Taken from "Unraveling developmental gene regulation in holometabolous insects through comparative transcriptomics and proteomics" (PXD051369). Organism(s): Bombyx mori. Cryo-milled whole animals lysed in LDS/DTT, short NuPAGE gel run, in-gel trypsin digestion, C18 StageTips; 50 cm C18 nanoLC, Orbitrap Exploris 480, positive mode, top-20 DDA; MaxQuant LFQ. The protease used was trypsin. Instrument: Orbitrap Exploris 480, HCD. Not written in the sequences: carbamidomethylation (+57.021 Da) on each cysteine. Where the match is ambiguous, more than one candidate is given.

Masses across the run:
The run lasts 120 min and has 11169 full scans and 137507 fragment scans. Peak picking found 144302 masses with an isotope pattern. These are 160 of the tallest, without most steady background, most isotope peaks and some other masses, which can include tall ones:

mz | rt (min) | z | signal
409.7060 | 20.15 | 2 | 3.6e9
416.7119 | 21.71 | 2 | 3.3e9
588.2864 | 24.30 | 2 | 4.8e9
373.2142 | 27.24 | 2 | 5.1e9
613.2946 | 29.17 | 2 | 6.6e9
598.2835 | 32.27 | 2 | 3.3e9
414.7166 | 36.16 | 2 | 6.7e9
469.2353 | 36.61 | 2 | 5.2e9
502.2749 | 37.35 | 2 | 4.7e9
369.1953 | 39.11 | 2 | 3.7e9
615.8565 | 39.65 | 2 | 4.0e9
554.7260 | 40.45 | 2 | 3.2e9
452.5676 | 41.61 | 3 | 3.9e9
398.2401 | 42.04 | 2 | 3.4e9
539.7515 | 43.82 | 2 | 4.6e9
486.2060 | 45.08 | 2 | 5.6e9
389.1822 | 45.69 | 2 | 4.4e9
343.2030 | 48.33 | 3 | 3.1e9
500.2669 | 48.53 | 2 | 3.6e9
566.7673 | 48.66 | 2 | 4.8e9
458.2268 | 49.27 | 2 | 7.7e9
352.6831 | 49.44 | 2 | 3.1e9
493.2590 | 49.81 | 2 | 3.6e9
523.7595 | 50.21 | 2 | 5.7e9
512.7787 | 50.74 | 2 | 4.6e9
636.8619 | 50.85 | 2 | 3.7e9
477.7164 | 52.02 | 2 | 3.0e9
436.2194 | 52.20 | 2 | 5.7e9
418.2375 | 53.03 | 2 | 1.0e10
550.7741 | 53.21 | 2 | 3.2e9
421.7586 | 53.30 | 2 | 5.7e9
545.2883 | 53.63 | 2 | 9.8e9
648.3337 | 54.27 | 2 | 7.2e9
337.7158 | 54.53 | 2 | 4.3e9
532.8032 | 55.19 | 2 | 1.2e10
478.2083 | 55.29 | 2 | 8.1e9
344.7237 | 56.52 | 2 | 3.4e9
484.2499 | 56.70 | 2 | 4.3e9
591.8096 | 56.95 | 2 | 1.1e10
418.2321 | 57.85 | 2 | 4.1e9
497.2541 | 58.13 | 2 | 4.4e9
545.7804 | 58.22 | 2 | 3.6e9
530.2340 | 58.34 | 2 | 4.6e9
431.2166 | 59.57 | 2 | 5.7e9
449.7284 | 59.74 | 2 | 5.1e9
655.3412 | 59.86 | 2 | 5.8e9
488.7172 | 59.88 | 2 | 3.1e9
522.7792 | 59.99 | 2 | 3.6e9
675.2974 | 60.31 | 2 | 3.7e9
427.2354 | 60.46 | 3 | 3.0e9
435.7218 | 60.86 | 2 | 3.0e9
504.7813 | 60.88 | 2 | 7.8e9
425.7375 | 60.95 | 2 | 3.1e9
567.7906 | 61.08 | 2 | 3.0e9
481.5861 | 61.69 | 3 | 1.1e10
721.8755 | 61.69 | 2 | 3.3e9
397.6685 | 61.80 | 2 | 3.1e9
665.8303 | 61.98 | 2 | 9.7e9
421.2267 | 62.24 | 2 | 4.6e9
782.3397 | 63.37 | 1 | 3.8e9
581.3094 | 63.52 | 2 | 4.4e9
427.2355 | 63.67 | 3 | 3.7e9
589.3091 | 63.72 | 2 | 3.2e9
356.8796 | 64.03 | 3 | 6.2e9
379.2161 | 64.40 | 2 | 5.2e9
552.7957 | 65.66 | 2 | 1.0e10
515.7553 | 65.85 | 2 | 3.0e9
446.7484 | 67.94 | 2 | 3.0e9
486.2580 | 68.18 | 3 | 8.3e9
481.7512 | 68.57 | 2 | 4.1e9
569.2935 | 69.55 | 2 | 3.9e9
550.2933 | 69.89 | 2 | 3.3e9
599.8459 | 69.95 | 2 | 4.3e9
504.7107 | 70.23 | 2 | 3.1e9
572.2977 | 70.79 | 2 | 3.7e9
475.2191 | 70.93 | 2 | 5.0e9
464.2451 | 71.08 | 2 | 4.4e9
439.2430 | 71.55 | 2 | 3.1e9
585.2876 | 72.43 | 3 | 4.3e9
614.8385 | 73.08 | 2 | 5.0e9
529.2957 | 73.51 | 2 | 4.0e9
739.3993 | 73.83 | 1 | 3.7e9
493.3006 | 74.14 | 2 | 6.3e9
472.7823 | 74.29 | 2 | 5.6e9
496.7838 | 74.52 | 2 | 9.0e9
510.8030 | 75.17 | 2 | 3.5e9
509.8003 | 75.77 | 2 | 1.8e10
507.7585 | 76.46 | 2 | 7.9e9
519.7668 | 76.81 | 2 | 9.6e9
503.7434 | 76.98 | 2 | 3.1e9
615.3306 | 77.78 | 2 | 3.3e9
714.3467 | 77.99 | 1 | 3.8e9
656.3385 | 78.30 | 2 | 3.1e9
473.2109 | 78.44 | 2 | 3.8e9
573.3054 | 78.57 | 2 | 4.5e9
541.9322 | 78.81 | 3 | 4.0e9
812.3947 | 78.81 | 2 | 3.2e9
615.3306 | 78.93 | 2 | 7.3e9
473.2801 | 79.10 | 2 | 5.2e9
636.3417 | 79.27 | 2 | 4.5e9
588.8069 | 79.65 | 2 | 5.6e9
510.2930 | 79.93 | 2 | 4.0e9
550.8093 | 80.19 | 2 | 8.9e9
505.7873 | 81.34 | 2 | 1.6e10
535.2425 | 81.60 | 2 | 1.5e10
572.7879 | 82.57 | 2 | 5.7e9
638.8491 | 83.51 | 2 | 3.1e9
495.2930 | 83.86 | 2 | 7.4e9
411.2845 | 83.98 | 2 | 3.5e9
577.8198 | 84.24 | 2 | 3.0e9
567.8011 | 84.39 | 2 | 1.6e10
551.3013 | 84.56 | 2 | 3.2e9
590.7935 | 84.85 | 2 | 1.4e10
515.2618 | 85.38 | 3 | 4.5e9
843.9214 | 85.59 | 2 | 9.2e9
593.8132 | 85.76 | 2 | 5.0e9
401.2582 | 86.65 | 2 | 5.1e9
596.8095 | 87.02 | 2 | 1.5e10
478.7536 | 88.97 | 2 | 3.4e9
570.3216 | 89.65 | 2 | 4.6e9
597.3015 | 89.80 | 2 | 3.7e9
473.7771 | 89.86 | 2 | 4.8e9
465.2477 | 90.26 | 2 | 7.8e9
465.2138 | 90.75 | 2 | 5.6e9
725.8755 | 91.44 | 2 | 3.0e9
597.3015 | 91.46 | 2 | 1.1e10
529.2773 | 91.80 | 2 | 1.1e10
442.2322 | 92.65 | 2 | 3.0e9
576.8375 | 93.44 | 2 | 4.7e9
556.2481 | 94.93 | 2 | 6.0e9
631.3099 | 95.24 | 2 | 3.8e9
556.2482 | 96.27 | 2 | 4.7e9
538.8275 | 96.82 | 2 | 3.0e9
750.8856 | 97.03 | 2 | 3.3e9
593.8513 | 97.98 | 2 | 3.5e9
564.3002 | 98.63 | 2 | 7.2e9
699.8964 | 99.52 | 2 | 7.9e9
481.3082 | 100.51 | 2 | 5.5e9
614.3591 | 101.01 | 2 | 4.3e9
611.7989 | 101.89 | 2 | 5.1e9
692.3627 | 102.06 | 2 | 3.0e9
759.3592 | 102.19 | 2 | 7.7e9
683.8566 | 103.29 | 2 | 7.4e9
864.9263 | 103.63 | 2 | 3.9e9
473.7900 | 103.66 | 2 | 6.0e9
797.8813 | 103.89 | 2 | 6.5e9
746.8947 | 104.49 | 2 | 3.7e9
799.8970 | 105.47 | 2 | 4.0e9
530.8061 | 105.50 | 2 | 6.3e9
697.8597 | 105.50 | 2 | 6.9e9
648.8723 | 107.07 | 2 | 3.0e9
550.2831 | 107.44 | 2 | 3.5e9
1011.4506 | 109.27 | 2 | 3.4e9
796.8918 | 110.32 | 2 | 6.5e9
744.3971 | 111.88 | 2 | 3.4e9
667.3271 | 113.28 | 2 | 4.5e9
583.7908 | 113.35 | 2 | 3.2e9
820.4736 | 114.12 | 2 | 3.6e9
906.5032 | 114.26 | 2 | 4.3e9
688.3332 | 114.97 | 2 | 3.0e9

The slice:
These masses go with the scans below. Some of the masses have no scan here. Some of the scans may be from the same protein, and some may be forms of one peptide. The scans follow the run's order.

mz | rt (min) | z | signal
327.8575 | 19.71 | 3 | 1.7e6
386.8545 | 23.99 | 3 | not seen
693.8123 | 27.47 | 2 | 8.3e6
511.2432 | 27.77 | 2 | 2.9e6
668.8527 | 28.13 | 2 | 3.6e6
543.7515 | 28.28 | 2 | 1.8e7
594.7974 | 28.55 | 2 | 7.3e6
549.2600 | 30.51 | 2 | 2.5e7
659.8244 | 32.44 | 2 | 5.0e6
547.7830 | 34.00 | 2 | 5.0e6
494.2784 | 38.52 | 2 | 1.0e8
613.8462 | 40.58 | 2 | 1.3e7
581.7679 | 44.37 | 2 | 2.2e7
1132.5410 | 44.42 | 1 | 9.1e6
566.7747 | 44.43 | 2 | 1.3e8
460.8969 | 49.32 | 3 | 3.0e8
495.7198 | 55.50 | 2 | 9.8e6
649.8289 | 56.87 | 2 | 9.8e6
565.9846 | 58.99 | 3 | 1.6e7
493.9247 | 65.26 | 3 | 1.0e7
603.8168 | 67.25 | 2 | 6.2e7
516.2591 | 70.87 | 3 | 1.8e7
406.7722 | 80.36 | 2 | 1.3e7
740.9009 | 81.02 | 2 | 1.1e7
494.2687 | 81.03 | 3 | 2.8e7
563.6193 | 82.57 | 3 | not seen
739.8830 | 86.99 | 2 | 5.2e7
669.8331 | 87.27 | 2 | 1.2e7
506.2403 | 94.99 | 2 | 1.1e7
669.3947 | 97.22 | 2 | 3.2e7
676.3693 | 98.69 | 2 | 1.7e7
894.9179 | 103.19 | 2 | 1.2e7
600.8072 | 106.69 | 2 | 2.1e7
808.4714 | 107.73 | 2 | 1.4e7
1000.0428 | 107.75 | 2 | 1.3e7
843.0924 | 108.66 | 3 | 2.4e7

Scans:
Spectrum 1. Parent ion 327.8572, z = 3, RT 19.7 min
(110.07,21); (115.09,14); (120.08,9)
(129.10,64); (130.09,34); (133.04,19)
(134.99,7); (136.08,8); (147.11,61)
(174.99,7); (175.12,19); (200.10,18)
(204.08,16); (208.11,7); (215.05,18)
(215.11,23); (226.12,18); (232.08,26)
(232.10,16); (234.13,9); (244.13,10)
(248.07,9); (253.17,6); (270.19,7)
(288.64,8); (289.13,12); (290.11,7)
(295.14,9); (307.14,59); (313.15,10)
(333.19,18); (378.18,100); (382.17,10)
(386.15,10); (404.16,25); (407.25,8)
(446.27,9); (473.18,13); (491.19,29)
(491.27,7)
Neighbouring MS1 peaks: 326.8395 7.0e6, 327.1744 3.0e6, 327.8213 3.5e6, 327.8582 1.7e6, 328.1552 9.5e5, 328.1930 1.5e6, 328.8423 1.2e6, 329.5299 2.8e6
Suggested sequence: LRHELGTR
Assignment confidence: high
Source protein: Hemolin (A0A8R2QR85)
Matched peaks:
y1 175.12
y3 333.19
y4 446.27
b2 270.19
b3 407.25
b2-NH3 253.17
Imm-H 110.07

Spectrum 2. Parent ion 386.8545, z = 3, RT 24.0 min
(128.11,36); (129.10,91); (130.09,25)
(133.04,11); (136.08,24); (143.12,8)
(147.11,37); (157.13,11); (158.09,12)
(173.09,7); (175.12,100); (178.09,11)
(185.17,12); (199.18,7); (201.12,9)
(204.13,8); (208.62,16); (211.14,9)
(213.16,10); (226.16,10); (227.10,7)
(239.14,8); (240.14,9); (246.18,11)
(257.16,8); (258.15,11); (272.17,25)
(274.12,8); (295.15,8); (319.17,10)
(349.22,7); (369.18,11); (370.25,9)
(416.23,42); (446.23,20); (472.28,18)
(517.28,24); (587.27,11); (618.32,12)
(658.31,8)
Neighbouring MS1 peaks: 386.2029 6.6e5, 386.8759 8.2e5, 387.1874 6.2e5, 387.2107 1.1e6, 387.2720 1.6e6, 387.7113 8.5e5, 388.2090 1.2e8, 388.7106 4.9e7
Suggested sequence: CDGEPKPEVK
Assignment confidence: high
Source protein: Hemolin (A0A8R2QR85)
Matched peaks:
y1 147.11
y2 246.18
y4 472.28
y6++ 349.22
y1-H2O 129.10
y1-NH3 130.09
a1 133.04
Another precursor seems to contribute: KTESPVTPSGR/3 at m/z 386.88, with y1 175.12, y3 319.17, y4 416.23, b4 446.23, y5 517.28

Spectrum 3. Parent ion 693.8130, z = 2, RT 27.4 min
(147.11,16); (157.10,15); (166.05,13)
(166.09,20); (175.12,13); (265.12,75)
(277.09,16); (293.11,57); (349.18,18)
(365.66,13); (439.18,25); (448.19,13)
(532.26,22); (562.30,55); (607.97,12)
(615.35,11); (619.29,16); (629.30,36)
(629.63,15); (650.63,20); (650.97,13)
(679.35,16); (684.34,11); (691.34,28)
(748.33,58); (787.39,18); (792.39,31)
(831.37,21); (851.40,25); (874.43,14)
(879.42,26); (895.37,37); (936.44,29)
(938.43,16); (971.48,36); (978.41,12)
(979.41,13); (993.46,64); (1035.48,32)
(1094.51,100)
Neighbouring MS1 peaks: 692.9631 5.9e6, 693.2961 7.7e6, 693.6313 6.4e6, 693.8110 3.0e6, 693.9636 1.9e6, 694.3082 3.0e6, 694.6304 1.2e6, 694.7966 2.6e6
Suggested sequence: YETGGSTEGGVSSR
Assignment confidence: very high
Source protein: Hemolin (A0A8R2QR85)
Matched peaks:
y1 175.12
y3 349.18
y6 562.30
y7 691.34
y8 792.39
y9 879.42
y10 936.44
y11 993.46
y12 1094.51
b2 293.11
a2 265.12
internal GV 157.10

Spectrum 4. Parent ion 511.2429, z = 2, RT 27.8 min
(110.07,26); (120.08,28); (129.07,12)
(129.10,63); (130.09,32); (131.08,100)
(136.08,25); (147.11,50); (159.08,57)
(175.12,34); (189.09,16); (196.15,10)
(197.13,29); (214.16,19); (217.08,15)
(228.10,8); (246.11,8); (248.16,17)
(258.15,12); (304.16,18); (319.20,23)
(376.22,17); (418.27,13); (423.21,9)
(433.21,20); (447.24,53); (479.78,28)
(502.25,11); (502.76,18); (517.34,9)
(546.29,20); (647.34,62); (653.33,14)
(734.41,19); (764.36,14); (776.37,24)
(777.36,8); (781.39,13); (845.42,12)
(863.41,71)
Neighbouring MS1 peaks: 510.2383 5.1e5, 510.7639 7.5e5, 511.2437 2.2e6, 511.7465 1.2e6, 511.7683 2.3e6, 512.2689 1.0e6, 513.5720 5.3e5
Suggested sequence: SASETIEER
Assignment confidence: very high
Source protein: Hemolin (A0A8R2QR85)
Matched peaks:
y1 175.12
y2 304.16
y3 433.21
y4 546.29
y5 647.34
y7 863.41
b2 159.08
b3 246.11
y7-H2O++ 423.21
b3-H2O 228.10
a2 131.08
internal SE-CO 189.09
internal SE 217.08

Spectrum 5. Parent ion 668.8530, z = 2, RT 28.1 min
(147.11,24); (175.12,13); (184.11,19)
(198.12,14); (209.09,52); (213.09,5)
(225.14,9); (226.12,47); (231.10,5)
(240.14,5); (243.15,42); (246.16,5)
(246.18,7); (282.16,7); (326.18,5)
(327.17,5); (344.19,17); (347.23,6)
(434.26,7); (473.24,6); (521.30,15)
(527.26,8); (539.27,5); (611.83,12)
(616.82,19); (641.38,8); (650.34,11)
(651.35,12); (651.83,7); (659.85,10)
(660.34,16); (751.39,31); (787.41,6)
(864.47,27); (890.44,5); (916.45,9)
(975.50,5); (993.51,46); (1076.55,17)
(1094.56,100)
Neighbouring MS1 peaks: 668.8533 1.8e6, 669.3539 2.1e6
Suggested sequence: NKTELTESSTVK
Assignment confidence: very high
Source protein: Hemolin (A0A8R2QR85)
Matched peaks:
y1 147.11
y2 246.18
y3 347.23
y4 434.26
y5 521.30
y6 650.34
y7 751.39
y8 864.47
y9 993.51
y10 1094.56
y11++ 611.83
b2 243.15
b3 344.19
b4 473.24
y9-H2O 975.50
y10-H2O 1076.55
y10-NH3++ 539.27
b2-H2O 225.14
b2-NH3 226.12
b3-H2O 326.18
b3-NH3 327.17
parent-H2O++ 659.85
parent-NH3++ 660.34
internal TE-H2O 213.09
internal TE 231.10

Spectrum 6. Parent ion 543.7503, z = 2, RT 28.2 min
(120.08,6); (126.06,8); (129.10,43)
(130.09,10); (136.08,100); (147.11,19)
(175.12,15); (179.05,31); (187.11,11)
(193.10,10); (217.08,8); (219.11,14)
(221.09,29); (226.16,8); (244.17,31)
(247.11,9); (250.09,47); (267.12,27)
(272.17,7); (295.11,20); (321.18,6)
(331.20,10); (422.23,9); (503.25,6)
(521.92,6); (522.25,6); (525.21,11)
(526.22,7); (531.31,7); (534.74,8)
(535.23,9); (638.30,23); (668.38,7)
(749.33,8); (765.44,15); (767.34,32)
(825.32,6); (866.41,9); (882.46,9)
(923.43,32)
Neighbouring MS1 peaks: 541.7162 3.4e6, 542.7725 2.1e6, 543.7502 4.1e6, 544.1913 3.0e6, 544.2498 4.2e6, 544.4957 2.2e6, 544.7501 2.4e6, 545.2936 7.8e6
Suggested sequence: YGVESETSSK
Assignment confidence: very high
Source protein: Hemolin (A0A8R2QR85)
Matched peaks:
y1 147.11
y3 321.18
y4 422.23
y6 638.30
y7 767.34
y8 866.41
y9 923.43
b2 221.09
y1-H2O 129.10
y1-NH3 130.09
y7-H2O 749.33
a2 193.10
parent-H2O++ 534.74
internal ES 217.08
Imm-Y 136.08

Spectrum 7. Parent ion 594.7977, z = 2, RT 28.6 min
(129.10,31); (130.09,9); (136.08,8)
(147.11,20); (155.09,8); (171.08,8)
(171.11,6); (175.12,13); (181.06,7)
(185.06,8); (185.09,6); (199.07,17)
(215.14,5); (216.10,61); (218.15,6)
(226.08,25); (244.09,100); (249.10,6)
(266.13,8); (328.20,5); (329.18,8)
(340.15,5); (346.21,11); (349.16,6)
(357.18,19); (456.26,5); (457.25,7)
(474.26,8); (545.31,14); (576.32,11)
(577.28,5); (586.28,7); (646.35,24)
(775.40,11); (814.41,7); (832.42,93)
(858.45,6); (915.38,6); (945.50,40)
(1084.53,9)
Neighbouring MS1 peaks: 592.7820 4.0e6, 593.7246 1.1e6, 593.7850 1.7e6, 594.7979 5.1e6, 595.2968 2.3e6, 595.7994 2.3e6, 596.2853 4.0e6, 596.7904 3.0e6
Suggested sequence: NEIGETAQQAK
Assignment confidence: very high
Source protein: Hemolin (A0A8R2QR85)
Matched peaks:
y1 147.11
y2 218.15
y3 346.21
y5 545.31
y6 646.35
y7 775.40
y8 832.42
y9 945.50
b2 244.09
b3 357.18
y1-H2O 129.10
y1-NH3 130.09
y4-H2O 456.26
y4-NH3 457.25
y8-H2O 814.41
b2-H2O 226.08
b3-NH3 340.15
a2 216.10
a3 329.18
parent-NH3++ 586.28
internal IG 171.11

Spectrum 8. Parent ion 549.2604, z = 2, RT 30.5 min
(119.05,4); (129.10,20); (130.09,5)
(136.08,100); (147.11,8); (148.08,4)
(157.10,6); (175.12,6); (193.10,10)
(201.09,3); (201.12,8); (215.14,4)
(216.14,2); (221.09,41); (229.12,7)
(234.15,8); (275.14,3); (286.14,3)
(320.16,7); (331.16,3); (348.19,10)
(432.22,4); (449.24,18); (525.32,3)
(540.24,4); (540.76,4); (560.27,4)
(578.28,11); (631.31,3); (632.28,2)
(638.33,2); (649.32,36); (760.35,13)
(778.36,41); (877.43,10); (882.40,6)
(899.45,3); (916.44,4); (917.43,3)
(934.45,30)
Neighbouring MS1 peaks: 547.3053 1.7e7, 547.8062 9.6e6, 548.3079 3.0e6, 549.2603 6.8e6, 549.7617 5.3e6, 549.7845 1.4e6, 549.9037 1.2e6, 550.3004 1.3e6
Suggested sequence: YGVEAETNSK
Assignment confidence: very high
Source protein: Hemolin (A0A8R2QR85)
Matched peaks:
y1 147.11
y2 234.15
y3 348.19
y4 449.24
y5 578.28
y6 649.32
y7 778.36
y8 877.43
y9 934.45
b2 221.09
b3 320.16
y1-H2O 129.10
y1-NH3 130.09
y2-H2O 216.14
y3-NH3 331.16
y5-H2O 560.27
y6-H2O 631.31
y7-H2O 760.35
y9-H2O 916.44
y9-NH3 917.43
a2 193.10
internal GV 157.10
internal EA 201.09
internal VE-CO 201.12
internal VE 229.12
internal GVE 286.14
Imm-Y 136.08

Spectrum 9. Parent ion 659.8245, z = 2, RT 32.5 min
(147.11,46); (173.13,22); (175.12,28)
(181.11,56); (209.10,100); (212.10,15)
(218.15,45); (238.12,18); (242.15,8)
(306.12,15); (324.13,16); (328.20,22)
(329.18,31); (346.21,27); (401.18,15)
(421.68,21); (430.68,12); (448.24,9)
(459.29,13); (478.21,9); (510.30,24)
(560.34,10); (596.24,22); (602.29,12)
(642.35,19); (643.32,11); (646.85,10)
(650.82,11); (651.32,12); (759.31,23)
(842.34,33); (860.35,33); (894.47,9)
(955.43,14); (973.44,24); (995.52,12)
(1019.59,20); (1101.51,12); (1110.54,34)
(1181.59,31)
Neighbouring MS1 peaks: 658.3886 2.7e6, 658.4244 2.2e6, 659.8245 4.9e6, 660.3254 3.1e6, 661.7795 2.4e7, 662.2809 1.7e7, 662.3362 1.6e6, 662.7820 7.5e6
Suggested sequence: HADTGNYTIQAK
Assignment confidence: very high
Source protein: Hemolin (A0A8R2QR85)
Matched peaks:
y1 147.11
y2 218.15
y3 346.21
y4 459.29
y5 560.34
y8 894.47
y9 995.52
y10 1110.54
y11 1181.59
b2 209.10
b3 324.13
b6 596.24
b7 759.31
b8 860.35
b8++ 430.68
b9 973.44
b10 1101.51
y3-H2O 328.20
y3-NH3 329.18
b3-H2O 306.12
b8-H2O 842.34
b8-H2O++ 421.68
b9-H2O 955.43
b9-H2O++ 478.21
a2 181.11
parent-H2O++ 650.82
internal IQ 242.15
parent-H2O++ isotope 651.32

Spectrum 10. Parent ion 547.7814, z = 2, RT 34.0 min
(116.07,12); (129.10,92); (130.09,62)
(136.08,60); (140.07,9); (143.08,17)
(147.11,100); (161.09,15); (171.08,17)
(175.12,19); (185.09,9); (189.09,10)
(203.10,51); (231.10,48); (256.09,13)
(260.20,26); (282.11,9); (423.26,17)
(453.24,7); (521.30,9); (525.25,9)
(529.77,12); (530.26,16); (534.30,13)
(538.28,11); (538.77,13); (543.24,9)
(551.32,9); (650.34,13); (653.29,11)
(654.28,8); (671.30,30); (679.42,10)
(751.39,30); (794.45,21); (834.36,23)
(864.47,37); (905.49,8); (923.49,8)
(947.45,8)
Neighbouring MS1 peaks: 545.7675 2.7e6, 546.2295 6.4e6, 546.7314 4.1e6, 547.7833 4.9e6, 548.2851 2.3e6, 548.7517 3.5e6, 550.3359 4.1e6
Against scan 5, the neutral mass is about 242.14 Da lighter. Shared peaks include scan 5's y1, y5, y6, y7 and y8. Moved by the same mass: scan 5's b4 to 231.10 (b2 here).
Suggested sequence: TELTESSTVK
Assignment confidence: very high
Source protein: Hemolin (A0A8R2QR85)
Matched peaks:
y1 147.11
y5 521.30
y6 650.34
y7 751.39
y8 864.47
b2 231.10
y1-H2O 129.10
y1-NH3 130.09
a2 203.10
parent-H2O++ 538.77
internal ST-CO 161.09
internal ST-H2O 171.08
internal ST 189.09

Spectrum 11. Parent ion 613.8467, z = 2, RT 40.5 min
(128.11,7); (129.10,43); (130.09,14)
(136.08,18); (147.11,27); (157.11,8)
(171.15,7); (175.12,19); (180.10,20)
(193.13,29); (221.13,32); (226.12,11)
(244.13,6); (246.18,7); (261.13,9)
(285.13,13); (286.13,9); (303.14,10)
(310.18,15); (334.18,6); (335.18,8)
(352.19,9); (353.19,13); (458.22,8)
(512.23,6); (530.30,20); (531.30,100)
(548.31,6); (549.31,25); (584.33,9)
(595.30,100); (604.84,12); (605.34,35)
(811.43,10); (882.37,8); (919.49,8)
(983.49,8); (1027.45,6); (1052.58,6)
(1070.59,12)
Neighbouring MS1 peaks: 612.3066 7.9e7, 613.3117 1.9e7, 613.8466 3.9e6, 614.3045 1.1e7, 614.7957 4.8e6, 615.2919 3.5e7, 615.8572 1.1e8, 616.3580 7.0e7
Suggested sequence: RPEETVVLQR
Assignment confidence: high
Source protein: Hemolin (A0A8R2QR85)
Matched peaks:
y1 175.12
y9 1070.59
b7 811.43
b9 1052.58
y1-H2O 157.11
parent-H2O++ 604.84
parent-NH3++ 605.34

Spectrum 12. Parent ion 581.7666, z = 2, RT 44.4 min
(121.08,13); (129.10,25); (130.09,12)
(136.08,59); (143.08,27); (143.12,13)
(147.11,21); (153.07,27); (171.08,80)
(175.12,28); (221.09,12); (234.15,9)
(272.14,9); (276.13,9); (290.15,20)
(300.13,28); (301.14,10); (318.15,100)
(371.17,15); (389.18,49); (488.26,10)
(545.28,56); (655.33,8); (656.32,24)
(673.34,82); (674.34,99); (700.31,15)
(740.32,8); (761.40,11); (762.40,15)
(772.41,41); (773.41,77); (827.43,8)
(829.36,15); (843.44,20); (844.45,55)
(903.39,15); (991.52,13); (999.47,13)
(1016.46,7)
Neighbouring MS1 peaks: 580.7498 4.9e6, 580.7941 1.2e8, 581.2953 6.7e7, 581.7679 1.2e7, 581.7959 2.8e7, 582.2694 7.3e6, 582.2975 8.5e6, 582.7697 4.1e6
Suggested sequence: YGIESSYESK
Assignment confidence: high
Source protein: Hemolin (A0A8R2QR85)
Matched peaks:
y1 147.11
y2 234.15
y6 700.31
y7 829.36
y9 999.47
b2 221.09
y1-H2O 129.10
y1-NH3 130.09
Imm-Y 136.08

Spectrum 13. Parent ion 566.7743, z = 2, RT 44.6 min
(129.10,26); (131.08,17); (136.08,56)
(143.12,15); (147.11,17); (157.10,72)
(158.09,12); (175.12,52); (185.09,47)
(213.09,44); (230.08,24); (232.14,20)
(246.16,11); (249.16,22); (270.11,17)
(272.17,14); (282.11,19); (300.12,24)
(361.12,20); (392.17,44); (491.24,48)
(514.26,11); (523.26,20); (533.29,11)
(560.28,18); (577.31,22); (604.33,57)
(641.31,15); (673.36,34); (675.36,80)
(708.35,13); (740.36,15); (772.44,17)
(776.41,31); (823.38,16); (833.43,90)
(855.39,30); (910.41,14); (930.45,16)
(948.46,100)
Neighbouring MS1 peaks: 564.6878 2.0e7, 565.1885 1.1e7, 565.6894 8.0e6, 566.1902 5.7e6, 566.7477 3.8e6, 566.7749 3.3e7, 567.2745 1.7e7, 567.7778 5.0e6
Suggested sequence: NDMVIAEGQR
Assignment confidence: high
Source protein: Hemolin (A0A8R2QR85)
Matched peaks:
y1 175.12
y5 560.28
y6 673.36
b2 230.08
b3 361.12
y1-NH3 158.09

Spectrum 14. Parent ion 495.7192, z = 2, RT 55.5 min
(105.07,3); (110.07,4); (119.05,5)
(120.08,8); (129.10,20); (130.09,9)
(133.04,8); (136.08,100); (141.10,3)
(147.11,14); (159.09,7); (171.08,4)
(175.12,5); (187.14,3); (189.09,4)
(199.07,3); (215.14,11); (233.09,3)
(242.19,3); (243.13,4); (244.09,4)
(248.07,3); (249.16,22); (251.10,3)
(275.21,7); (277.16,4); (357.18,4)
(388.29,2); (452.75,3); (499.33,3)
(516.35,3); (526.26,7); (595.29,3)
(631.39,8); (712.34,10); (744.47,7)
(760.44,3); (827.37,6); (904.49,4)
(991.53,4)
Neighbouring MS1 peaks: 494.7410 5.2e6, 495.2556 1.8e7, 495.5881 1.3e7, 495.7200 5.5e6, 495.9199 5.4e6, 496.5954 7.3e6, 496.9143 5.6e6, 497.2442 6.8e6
Suggested sequence: YDWSYTR
Assignment confidence: very high
Source protein: Hemolin (A0A8R2QR85)
Matched peaks:
y1 175.12
y4 526.26
y5 712.34
y6 827.37
a2 251.10
Imm-Y 136.08
Imm-W 159.09
Another precursor seems to contribute: YLESSCLDQLKK/3 at m/z 495.26, with y1 147.11, y2 275.21, b2 277.16, y3 388.29, y4 516.35, y6 744.47, y7 904.49, y8 991.53

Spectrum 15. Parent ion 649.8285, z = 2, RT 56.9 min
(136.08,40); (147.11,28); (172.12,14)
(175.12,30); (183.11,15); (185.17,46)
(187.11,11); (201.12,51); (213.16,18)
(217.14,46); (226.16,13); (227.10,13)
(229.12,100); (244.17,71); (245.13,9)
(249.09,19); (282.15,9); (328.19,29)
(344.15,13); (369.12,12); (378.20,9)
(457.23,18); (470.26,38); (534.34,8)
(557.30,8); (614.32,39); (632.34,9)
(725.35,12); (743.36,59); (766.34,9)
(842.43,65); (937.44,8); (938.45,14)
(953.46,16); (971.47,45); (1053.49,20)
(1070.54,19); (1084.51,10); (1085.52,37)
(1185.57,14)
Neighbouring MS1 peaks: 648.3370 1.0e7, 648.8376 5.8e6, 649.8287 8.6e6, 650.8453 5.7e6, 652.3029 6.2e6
Suggested sequence: LDVEVEGSPEPK
Assignment confidence: very high
Source protein: Hemolin (A0A8R2QR85)
Matched peaks:
y1 147.11
y2 244.17
y4 470.26
y5 557.30
y6 614.32
y7 743.36
y8 842.43
y9 971.47
y10 1070.54
y11 1185.57
b2 229.12
b3 328.19
b4 457.23
y2-H2O 226.16
y7-H2O 725.35
y9-H2O 953.46
a2 201.12
internal PE 227.10
internal DVE 344.15

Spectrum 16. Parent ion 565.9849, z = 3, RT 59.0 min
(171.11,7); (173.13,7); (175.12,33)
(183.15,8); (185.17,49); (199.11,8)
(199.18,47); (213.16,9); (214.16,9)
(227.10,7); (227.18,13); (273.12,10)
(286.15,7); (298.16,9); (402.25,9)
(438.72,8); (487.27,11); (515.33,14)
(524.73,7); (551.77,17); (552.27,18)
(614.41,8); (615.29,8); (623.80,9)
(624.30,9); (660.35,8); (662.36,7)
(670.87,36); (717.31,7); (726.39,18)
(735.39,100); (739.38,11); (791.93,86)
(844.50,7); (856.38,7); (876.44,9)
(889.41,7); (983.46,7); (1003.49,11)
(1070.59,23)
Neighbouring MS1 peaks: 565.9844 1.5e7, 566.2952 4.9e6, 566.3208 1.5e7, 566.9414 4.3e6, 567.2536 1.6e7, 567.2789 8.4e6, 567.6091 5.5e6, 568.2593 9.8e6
Suggested sequence: ILENRPETEVLVQR
Assignment confidence: very high
Source protein: Hemolin (A0A8R2QR85)
Matched peaks:
y1 175.12
y3 402.25
y4 515.33
y8++ 487.27
y9 1070.59
y11++ 670.87
y12++ 735.39
y13++ 791.93
b2 227.18
y2-NH3 286.15
y11-NH3++ 662.36
y12-H2O++ 726.39
a2 199.18
internal VL-CO 185.17
internal PE-CO 199.11
internal VL 213.16
internal PE 227.10

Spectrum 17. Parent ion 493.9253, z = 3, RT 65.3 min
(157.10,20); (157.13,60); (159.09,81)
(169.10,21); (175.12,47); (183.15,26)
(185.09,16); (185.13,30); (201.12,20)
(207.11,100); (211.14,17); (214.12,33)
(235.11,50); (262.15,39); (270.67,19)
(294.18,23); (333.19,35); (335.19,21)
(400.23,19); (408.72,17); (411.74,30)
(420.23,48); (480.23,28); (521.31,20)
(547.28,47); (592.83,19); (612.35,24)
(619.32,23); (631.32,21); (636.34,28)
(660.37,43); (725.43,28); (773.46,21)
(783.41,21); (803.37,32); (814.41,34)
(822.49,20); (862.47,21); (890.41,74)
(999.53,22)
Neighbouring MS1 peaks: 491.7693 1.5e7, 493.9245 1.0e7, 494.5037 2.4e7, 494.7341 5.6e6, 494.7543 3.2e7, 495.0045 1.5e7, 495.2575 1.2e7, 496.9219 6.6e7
Suggested sequence: DRKPAEFDLNFK
Assignment confidence: high
Source protein: Hemolin (A0A8R2QR85)
Matched peaks:
y2 294.18
y4 521.31
y5 636.34
y6 783.41
b3 400.23
b8++ 480.23

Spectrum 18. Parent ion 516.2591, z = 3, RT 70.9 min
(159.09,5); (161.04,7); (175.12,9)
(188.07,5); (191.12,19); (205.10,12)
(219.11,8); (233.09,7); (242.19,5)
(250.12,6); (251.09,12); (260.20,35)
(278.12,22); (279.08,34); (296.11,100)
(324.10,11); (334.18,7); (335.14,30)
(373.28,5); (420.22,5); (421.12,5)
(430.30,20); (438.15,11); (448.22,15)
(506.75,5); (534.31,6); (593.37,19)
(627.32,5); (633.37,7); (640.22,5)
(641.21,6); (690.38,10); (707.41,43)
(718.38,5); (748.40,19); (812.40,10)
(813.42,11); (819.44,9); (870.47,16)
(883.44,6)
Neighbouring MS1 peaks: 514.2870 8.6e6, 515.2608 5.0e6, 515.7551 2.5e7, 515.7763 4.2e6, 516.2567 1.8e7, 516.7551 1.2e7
Suggested sequence: YGVSDPSPFAITHR
Assignment confidence: low
Source protein: Hemolin (A0A8R2QR85), if the peptide is right
Matched peaks:
y1 175.12

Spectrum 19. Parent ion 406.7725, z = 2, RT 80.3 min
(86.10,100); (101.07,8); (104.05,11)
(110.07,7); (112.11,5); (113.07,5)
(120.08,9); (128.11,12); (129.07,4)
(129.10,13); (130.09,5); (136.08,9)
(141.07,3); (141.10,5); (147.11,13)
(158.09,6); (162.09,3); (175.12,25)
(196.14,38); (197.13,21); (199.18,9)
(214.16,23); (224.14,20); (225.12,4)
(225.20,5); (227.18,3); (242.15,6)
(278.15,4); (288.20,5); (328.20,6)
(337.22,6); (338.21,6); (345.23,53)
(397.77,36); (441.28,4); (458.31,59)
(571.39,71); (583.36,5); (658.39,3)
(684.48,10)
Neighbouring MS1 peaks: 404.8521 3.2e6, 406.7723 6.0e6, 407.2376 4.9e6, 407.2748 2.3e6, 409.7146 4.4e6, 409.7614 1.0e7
Suggested sequence: QLLLGLR
Assignment confidence: very high
Source protein: Hemolin (A0A8R2QR85)
Matched peaks:
y1 175.12
y2 288.20
y3 345.23
y4 458.31
y5 571.39
y6 684.48
b2 242.15
y1-NH3 158.09
y3-NH3 328.20
y4-NH3 441.28
b2-H2O 224.14
b2-NH3 225.12
b3-H2O 337.22
b3-NH3 338.21
a1 101.07
a2 214.16
parent-H2O++ 397.77
internal LL-CO 199.18
internal LL 227.18
Imm-L/I 86.10

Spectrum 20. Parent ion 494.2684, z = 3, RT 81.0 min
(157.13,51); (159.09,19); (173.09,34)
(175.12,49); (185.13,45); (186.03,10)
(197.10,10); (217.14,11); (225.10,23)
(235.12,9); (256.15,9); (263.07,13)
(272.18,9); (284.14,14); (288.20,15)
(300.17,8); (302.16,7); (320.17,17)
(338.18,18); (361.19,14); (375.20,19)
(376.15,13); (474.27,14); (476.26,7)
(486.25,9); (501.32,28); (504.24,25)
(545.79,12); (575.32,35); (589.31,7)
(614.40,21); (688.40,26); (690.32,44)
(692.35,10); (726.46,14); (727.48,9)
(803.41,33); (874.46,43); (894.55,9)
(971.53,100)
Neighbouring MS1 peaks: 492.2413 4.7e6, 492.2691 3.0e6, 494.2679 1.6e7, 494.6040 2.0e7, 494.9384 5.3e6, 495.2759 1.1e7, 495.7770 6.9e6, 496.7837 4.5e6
Suggested sequence: TALSHPWLTLADR
Assignment confidence: very high
Source protein: Hemolin (A0A8R2QR85)
Matched peaks:
y1 175.12
y3 361.19
y4 474.27
y5 575.32
y6 688.40
y8 971.53
b2 173.09
y9-H2O++ 545.79
b6-H2O 589.31
internal LSH-H2O 320.17
internal LSH 338.18
Imm-W 159.09

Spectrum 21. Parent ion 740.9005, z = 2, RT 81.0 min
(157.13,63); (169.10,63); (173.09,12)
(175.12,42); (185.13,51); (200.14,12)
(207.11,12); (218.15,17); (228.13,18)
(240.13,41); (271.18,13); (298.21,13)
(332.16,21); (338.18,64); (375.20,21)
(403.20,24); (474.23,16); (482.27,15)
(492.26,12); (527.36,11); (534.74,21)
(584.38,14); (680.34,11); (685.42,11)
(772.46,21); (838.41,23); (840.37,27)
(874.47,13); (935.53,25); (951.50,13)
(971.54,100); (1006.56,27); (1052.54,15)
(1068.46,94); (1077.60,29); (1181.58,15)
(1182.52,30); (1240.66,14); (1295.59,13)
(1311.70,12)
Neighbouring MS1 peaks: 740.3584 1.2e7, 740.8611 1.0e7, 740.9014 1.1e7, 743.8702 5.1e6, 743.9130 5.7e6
The same neutral mass as scan 20, at another charge and at about the same time. Recurring here: that scan's b2, y1 and y8.
Suggested sequence: TALSHPWLTLADR
Assignment confidence: high
Source protein: Hemolin (A0A8R2QR85)
Matched peaks:
y1 175.12
y7 874.47
y8 971.54
b2 173.09
b5-H2O 492.26
Another precursor seems to contribute: AILNPMCQVDYR/2 at m/z 740.36, with b2 185.13, b3 298.21, y2 338.18, y5 680.34, y6 840.37, y8 1068.46, y10 1295.59

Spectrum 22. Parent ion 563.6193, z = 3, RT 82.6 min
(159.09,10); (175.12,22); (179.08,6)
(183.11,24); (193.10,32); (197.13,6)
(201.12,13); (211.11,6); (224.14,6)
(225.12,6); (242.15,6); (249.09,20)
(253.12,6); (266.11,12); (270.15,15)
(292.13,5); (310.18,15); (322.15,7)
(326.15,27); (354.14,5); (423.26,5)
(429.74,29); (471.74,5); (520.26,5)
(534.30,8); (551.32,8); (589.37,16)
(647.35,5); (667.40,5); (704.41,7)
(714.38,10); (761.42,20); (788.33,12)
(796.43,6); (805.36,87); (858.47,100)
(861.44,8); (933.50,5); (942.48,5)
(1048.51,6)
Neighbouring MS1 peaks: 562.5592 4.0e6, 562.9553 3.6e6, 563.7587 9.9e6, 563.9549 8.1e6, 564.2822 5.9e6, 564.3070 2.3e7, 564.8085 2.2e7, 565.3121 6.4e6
Suggested sequence: EVANNIDHEFFVVR
Assignment confidence: high
Source protein: Hemolin (A0A8R2QR85)
Matched peaks:
y1 175.12
y5 667.40
y6 796.43
y7 933.50
y8 1048.51
b2-H2O 211.11
a2 201.12

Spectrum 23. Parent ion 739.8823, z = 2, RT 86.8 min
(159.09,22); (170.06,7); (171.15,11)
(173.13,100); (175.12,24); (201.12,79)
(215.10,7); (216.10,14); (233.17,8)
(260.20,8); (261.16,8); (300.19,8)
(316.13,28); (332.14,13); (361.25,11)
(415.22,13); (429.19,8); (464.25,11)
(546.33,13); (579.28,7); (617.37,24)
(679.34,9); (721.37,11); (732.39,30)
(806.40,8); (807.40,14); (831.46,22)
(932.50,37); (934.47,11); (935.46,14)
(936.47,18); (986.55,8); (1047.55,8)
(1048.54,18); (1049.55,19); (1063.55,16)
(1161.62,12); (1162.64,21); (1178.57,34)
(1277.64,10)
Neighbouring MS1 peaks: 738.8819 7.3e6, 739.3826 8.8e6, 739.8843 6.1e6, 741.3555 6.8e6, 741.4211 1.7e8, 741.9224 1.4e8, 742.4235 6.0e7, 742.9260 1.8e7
Suggested sequence: SLVDMTVDAGQTLK picked at isotope +1
Assignment confidence: very high
Source protein: Hemolin (A0A8R2QR85)
Matched peaks:
y2 260.20
y3 361.25
y5 546.33
y6 617.37
y7 732.39
y8 831.46
y9 932.50
y10 1063.55
y11 1178.57
y12 1277.64
b2 201.12
b3 300.19
b4 415.22
a2 173.13
internal VD 215.10

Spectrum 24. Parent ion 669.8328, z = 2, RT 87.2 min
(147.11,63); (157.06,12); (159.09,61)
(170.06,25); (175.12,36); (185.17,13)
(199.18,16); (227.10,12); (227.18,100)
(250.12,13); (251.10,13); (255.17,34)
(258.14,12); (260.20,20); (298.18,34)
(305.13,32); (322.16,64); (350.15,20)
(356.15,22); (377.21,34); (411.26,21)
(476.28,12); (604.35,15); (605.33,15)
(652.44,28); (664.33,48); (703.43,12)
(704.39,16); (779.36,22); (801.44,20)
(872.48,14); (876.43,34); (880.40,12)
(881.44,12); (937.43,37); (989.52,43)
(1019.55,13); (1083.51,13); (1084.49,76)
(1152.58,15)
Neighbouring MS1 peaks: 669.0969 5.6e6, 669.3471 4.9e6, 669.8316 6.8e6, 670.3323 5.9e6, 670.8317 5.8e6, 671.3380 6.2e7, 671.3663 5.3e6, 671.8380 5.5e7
Suggested sequence: WYLGDVEVTEK
Assignment confidence: very high
Source protein: Hemolin (A0A8R2QR85)
Matched peaks:
y1 147.11
y3 377.21
y4 476.28
y6 704.39
y8 876.43
y9 989.52
y10 1152.58
b2 350.15
y2-H2O 258.14
a2 322.16
Imm-W 159.09

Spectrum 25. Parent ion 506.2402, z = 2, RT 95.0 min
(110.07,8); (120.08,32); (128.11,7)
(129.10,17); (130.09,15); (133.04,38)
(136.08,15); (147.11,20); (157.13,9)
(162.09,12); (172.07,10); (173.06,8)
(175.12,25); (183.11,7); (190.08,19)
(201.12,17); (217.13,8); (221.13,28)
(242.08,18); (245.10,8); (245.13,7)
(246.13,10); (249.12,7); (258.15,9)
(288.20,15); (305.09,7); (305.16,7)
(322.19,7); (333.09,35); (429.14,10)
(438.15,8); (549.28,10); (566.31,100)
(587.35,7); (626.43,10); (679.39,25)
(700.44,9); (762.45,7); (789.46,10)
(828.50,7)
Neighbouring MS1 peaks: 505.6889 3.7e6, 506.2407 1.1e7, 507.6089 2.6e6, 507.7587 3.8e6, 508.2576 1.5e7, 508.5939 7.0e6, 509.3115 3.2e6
Suggested sequence: DGCLPFFR
Assignment confidence: very high
Source protein: Hemolin (A0A8R2QR85)
Matched peaks:
y1 175.12
y2 322.19
y4 566.31
y5 679.39
b2 173.06
b3 333.09
y2-NH3 305.16
y4-NH3 549.28
a3 305.09
internal PF-CO 217.13
internal PF 245.13
Imm-F 120.08
Imm-C(cam) 133.04

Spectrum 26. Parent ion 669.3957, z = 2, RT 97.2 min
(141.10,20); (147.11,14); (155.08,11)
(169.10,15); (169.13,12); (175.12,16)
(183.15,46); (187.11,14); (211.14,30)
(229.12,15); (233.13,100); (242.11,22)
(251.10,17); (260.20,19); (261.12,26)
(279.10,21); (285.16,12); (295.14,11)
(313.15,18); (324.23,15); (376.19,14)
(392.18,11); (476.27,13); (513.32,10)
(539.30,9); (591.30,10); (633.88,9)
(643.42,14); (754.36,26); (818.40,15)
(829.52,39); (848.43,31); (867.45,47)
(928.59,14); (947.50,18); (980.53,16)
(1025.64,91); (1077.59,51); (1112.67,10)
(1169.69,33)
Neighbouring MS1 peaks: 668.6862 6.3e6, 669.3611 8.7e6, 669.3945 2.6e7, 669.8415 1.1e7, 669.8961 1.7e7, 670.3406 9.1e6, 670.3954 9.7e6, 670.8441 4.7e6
Suggested sequence: APGSPVSVLILER
Assignment confidence: very high
Source protein: Hemolin (A0A8R2QR85)
Matched peaks:
y1 175.12
y5 643.42
y7 829.52
y8 928.59
y9 1025.64
y9++ 513.32
y10 1112.67
y11 1169.69
y12++ 633.88
b2 169.10
b4 313.15
b4-H2O 295.14
a2 141.10
a4 285.16
internal PGS 242.11

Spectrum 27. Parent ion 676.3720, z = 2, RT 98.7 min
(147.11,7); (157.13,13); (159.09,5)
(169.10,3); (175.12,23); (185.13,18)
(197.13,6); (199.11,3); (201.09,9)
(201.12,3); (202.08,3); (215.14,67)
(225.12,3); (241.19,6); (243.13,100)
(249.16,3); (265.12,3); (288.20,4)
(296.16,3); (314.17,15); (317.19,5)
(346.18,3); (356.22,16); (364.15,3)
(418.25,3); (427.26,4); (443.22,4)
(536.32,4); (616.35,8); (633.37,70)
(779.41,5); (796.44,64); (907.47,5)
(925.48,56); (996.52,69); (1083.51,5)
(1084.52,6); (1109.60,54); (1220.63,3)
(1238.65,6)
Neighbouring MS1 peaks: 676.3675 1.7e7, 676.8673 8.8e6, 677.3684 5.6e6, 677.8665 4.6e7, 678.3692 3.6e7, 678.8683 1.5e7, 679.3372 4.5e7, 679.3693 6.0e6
Suggested sequence: LELAEYPTFIR
Assignment confidence: high
Source protein: Hemolin (A0A8R2QR85)
Matched peaks:
y1 175.12
y2 288.20
y4 536.32
y5 633.37
y5++ 317.19
y6 796.44
y7 925.48
y8 996.52
y9 1109.60
y10 1238.65
b2 243.13
b3 356.22
b4 427.26
y3-NH3 418.25
y5-NH3 616.35
y6-NH3 779.41
y7-H2O 907.47
y10-H2O 1220.63
b2-H2O 225.12
a2 215.14
internal LA-CO 157.13
internal LA 185.13
internal PT 199.11
internal AE 201.09
internal ELA-H2O 296.16
internal ELA 314.17
internal AEY 364.15
internal ELAE 443.22

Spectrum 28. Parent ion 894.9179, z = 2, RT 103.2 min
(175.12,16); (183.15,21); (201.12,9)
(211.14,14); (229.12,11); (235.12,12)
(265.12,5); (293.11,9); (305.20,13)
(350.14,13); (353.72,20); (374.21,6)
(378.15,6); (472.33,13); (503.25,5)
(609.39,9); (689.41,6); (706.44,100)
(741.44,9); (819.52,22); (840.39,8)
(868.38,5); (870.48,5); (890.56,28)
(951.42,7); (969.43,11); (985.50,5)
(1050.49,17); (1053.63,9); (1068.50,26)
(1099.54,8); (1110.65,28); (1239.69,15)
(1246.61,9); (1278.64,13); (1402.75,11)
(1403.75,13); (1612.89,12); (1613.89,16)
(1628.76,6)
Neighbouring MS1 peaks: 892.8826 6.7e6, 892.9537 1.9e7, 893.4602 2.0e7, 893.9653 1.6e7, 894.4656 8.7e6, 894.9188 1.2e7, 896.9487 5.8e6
Suggested sequence: MTYFFNDEPIEIGGR
Assignment confidence: high
Source protein: Hemolin (A0A8R2QR85)
Matched peaks:
y1 175.12
y8 870.48
y9 985.50
y10 1099.54
y11 1246.61
b3-H2O 378.15

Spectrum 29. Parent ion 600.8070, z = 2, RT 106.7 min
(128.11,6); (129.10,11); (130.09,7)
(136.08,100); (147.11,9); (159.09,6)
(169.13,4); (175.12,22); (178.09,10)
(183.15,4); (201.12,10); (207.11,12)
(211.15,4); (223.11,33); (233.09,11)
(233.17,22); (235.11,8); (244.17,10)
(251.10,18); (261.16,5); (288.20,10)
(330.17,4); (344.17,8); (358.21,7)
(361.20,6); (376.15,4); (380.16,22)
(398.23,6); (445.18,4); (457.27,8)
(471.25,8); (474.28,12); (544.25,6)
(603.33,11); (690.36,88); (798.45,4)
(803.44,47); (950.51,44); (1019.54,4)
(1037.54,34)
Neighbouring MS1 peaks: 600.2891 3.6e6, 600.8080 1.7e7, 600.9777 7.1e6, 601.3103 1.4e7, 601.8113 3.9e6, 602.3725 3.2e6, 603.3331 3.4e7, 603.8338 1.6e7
Suggested sequence: YSFISELWR
Assignment confidence: very high
Source protein: Hemolin (A0A8R2QR85)
Matched peaks:
y1 175.12
y2 361.20
y3 474.28
y4 603.33
y5 690.36
y6 803.44
y7 950.51
y8 1037.54
b2 251.10
y2-NH3 344.17
y8-H2O 1019.54
b2-H2O 233.09
b3-H2O 380.16
a2 223.11
internal IS 201.12
internal SF-CO 207.11
internal FI-CO 233.17
internal SF 235.11
internal FI 261.16
internal ISE 330.17
Imm-Y 136.08
Imm-W 159.09

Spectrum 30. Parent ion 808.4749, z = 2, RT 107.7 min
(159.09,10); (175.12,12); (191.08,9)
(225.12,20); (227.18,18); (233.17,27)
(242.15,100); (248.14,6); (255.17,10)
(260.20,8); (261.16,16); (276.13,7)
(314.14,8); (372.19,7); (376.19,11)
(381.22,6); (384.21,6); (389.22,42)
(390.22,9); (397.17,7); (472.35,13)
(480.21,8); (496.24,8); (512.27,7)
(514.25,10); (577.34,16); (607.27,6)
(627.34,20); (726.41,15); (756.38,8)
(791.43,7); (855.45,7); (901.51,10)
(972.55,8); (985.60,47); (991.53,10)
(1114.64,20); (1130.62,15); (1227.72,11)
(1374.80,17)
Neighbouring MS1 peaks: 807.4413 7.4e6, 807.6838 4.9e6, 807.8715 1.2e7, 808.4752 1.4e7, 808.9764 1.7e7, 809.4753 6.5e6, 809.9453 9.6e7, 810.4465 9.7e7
Suggested sequence: IQFIEPDTTVLVIK
Assignment confidence: high
Source protein: Hemolin (A0A8R2QR85)
Matched peaks:
y2 260.20
y4 472.35
y9 985.60
y10 1114.64
y11 1227.72
y12 1374.80
b2 242.15
b3 389.22
b2-NH3 225.12
b3-NH3 372.19
internal FI-CO 233.17
internal QF-CO 248.14
internal FI 261.16
internal QF 276.13
internal PDT 314.14
internal PDTTV 514.25
internal PDTTVL 627.34

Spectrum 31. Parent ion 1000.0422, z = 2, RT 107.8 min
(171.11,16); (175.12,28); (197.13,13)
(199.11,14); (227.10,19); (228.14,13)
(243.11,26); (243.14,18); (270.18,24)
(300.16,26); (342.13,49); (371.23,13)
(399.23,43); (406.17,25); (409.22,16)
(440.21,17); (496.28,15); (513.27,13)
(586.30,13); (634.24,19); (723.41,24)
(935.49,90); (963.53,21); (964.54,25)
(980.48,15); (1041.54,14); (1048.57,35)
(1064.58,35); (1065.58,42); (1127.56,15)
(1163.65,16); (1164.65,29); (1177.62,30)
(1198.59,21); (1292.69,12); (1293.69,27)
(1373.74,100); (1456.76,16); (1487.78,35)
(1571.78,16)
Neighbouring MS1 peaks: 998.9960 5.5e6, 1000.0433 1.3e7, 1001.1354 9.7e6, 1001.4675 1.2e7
Suggested sequence: VGLEINPVELPDAGVYSVK
Assignment confidence: very high
Source protein: Hemolin (A0A8R2QR85)
Matched peaks:
y4 496.28
y9 935.49
y10 1048.57
y11 1177.62
y13 1373.74
y14 1487.78
b3 270.18
b4 399.23
b7 723.41
a4 371.23
internal GL 171.11
internal PV 197.13
internal IN 228.14
internal LE 243.14
internal GLE 300.16
internal NPVE 440.21

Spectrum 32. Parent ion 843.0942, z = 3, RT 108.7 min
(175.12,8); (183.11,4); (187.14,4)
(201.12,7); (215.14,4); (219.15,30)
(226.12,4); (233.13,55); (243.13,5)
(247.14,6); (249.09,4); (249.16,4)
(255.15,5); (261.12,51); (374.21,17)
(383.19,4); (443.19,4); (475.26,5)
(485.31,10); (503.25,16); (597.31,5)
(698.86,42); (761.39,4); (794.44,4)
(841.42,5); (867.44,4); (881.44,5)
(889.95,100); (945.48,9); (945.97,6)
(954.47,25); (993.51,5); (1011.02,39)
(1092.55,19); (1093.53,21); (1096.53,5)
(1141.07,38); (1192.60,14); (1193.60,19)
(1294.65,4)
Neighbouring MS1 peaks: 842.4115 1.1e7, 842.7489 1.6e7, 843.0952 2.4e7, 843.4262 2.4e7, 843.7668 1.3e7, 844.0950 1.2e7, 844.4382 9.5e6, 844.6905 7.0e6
Suggested sequence: FVPYLEPGIDFRPETSPYFPR
Assignment confidence: very high
Source protein: Hemolin (A0A8R2QR85)
Matched peaks:
y1 175.12
y7 867.44
y9 1093.53
y11++ 698.86
y14++ 841.42
y15++ 889.95
y16++ 954.47
y17++ 1011.02
y18++ 1092.55
y19++ 1141.07
b2 247.14
b15++ 881.44
y2-NH3 255.15
y16-NH3++ 945.97
a2 219.15
internal LE-CO 215.14
internal PY-CO 233.13
internal LE 243.13
internal PY 261.12
internal PYL 374.21
internal PGID 383.19
internal PYLE 503.25

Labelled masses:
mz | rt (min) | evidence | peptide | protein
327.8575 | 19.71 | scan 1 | LRHELGTR | Hemolin (A0A8R2QR85)
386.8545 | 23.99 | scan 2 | CDGEPKPEVK | Hemolin (A0A8R2QR85)
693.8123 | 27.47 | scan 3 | YETGGSTEGGVSSR | Hemolin (A0A8R2QR85)
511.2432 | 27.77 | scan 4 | SASETIEER | Hemolin (A0A8R2QR85)
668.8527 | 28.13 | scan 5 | NKTELTESSTVK | Hemolin (A0A8R2QR85)
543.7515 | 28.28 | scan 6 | YGVESETSSK | Hemolin (A0A8R2QR85)
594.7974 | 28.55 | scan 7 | NEIGETAQQAK | Hemolin (A0A8R2QR85)
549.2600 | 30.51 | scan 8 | YGVEAETNSK | Hemolin (A0A8R2QR85)
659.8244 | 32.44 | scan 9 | HADTGNYTIQAK | Hemolin (A0A8R2QR85)
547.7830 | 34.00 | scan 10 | TELTESSTVK | Hemolin (A0A8R2QR85)
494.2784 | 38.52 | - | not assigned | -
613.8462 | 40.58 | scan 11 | RPEETVVLQR | Hemolin (A0A8R2QR85)
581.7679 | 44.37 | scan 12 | YGIESSYESK | Hemolin (A0A8R2QR85)
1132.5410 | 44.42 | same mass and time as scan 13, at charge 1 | NDMVIAEGQR | Hemolin (A0A8R2QR85)
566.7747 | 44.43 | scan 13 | NDMVIAEGQR | Hemolin (A0A8R2QR85)
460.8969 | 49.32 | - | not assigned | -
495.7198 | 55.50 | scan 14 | YDWSYTR | Hemolin (A0A8R2QR85)
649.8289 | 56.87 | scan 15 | LDVEVEGSPEPK | Hemolin (A0A8R2QR85)
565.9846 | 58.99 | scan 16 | ILENRPETEVLVQR | Hemolin (A0A8R2QR85)
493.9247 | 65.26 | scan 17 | DRKPAEFDLNFK | Hemolin (A0A8R2QR85)
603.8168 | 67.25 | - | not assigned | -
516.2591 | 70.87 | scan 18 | YGVSDPSPFAITHR (uncertain) | Hemolin (A0A8R2QR85), if the peptide is right
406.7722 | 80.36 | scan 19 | QLLLGLR | Hemolin (A0A8R2QR85)
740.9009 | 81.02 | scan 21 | TALSHPWLTLADR | Hemolin (A0A8R2QR85)
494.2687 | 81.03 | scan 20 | TALSHPWLTLADR | Hemolin (A0A8R2QR85)
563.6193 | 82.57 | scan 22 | EVANNIDHEFFVVR | Hemolin (A0A8R2QR85)
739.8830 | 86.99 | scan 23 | SLVDMTVDAGQTLK picked at isotope +1 | Hemolin (A0A8R2QR85)
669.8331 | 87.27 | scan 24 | WYLGDVEVTEK | Hemolin (A0A8R2QR85)
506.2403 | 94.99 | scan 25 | DGCLPFFR | Hemolin (A0A8R2QR85)
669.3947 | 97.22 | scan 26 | APGSPVSVLILER | Hemolin (A0A8R2QR85)
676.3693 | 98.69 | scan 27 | LELAEYPTFIR | Hemolin (A0A8R2QR85)
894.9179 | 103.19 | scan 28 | MTYFFNDEPIEIGGR | Hemolin (A0A8R2QR85)
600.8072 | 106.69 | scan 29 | YSFISELWR | Hemolin (A0A8R2QR85)
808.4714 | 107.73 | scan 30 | IQFIEPDTTVLVIK | Hemolin (A0A8R2QR85)
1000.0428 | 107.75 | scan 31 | VGLEINPVELPDAGVYSVK | Hemolin (A0A8R2QR85)
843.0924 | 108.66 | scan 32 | FVPYLEPGIDFRPETSPYFPR | Hemolin (A0A8R2QR85)

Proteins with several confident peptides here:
- Scans 1, 2, 3, 4, 5, 6, 7, 8, 9, 10, 11, 12, 13, 14, 15, 16, 17, 19, 20, 21, 22, 23, 24, 25, 26, 27, 28, 29, 30, 31 and 32: 30 peptides of Hemolin (A0A8R2QR85). These scans cover residues 2421-2434, 2451-2460, 2483-2492, 2568-2577, 3213-3224, 3304-3314, 3370-3395, 3632-3640, 4351-4362, 4457-4467, 4498-4507, 4927-4945, 5291-5311, 5359-5380, 5416-5436, 5470-5483, 5644-5650, 5789-5801, 5871-5882, 5983-5990, 6006-6013, 6046-6055, 6152-6165, 6254-6262, 6284-6297 and 6319-6331 of its 6578 residues. Scan 18 may belong here too.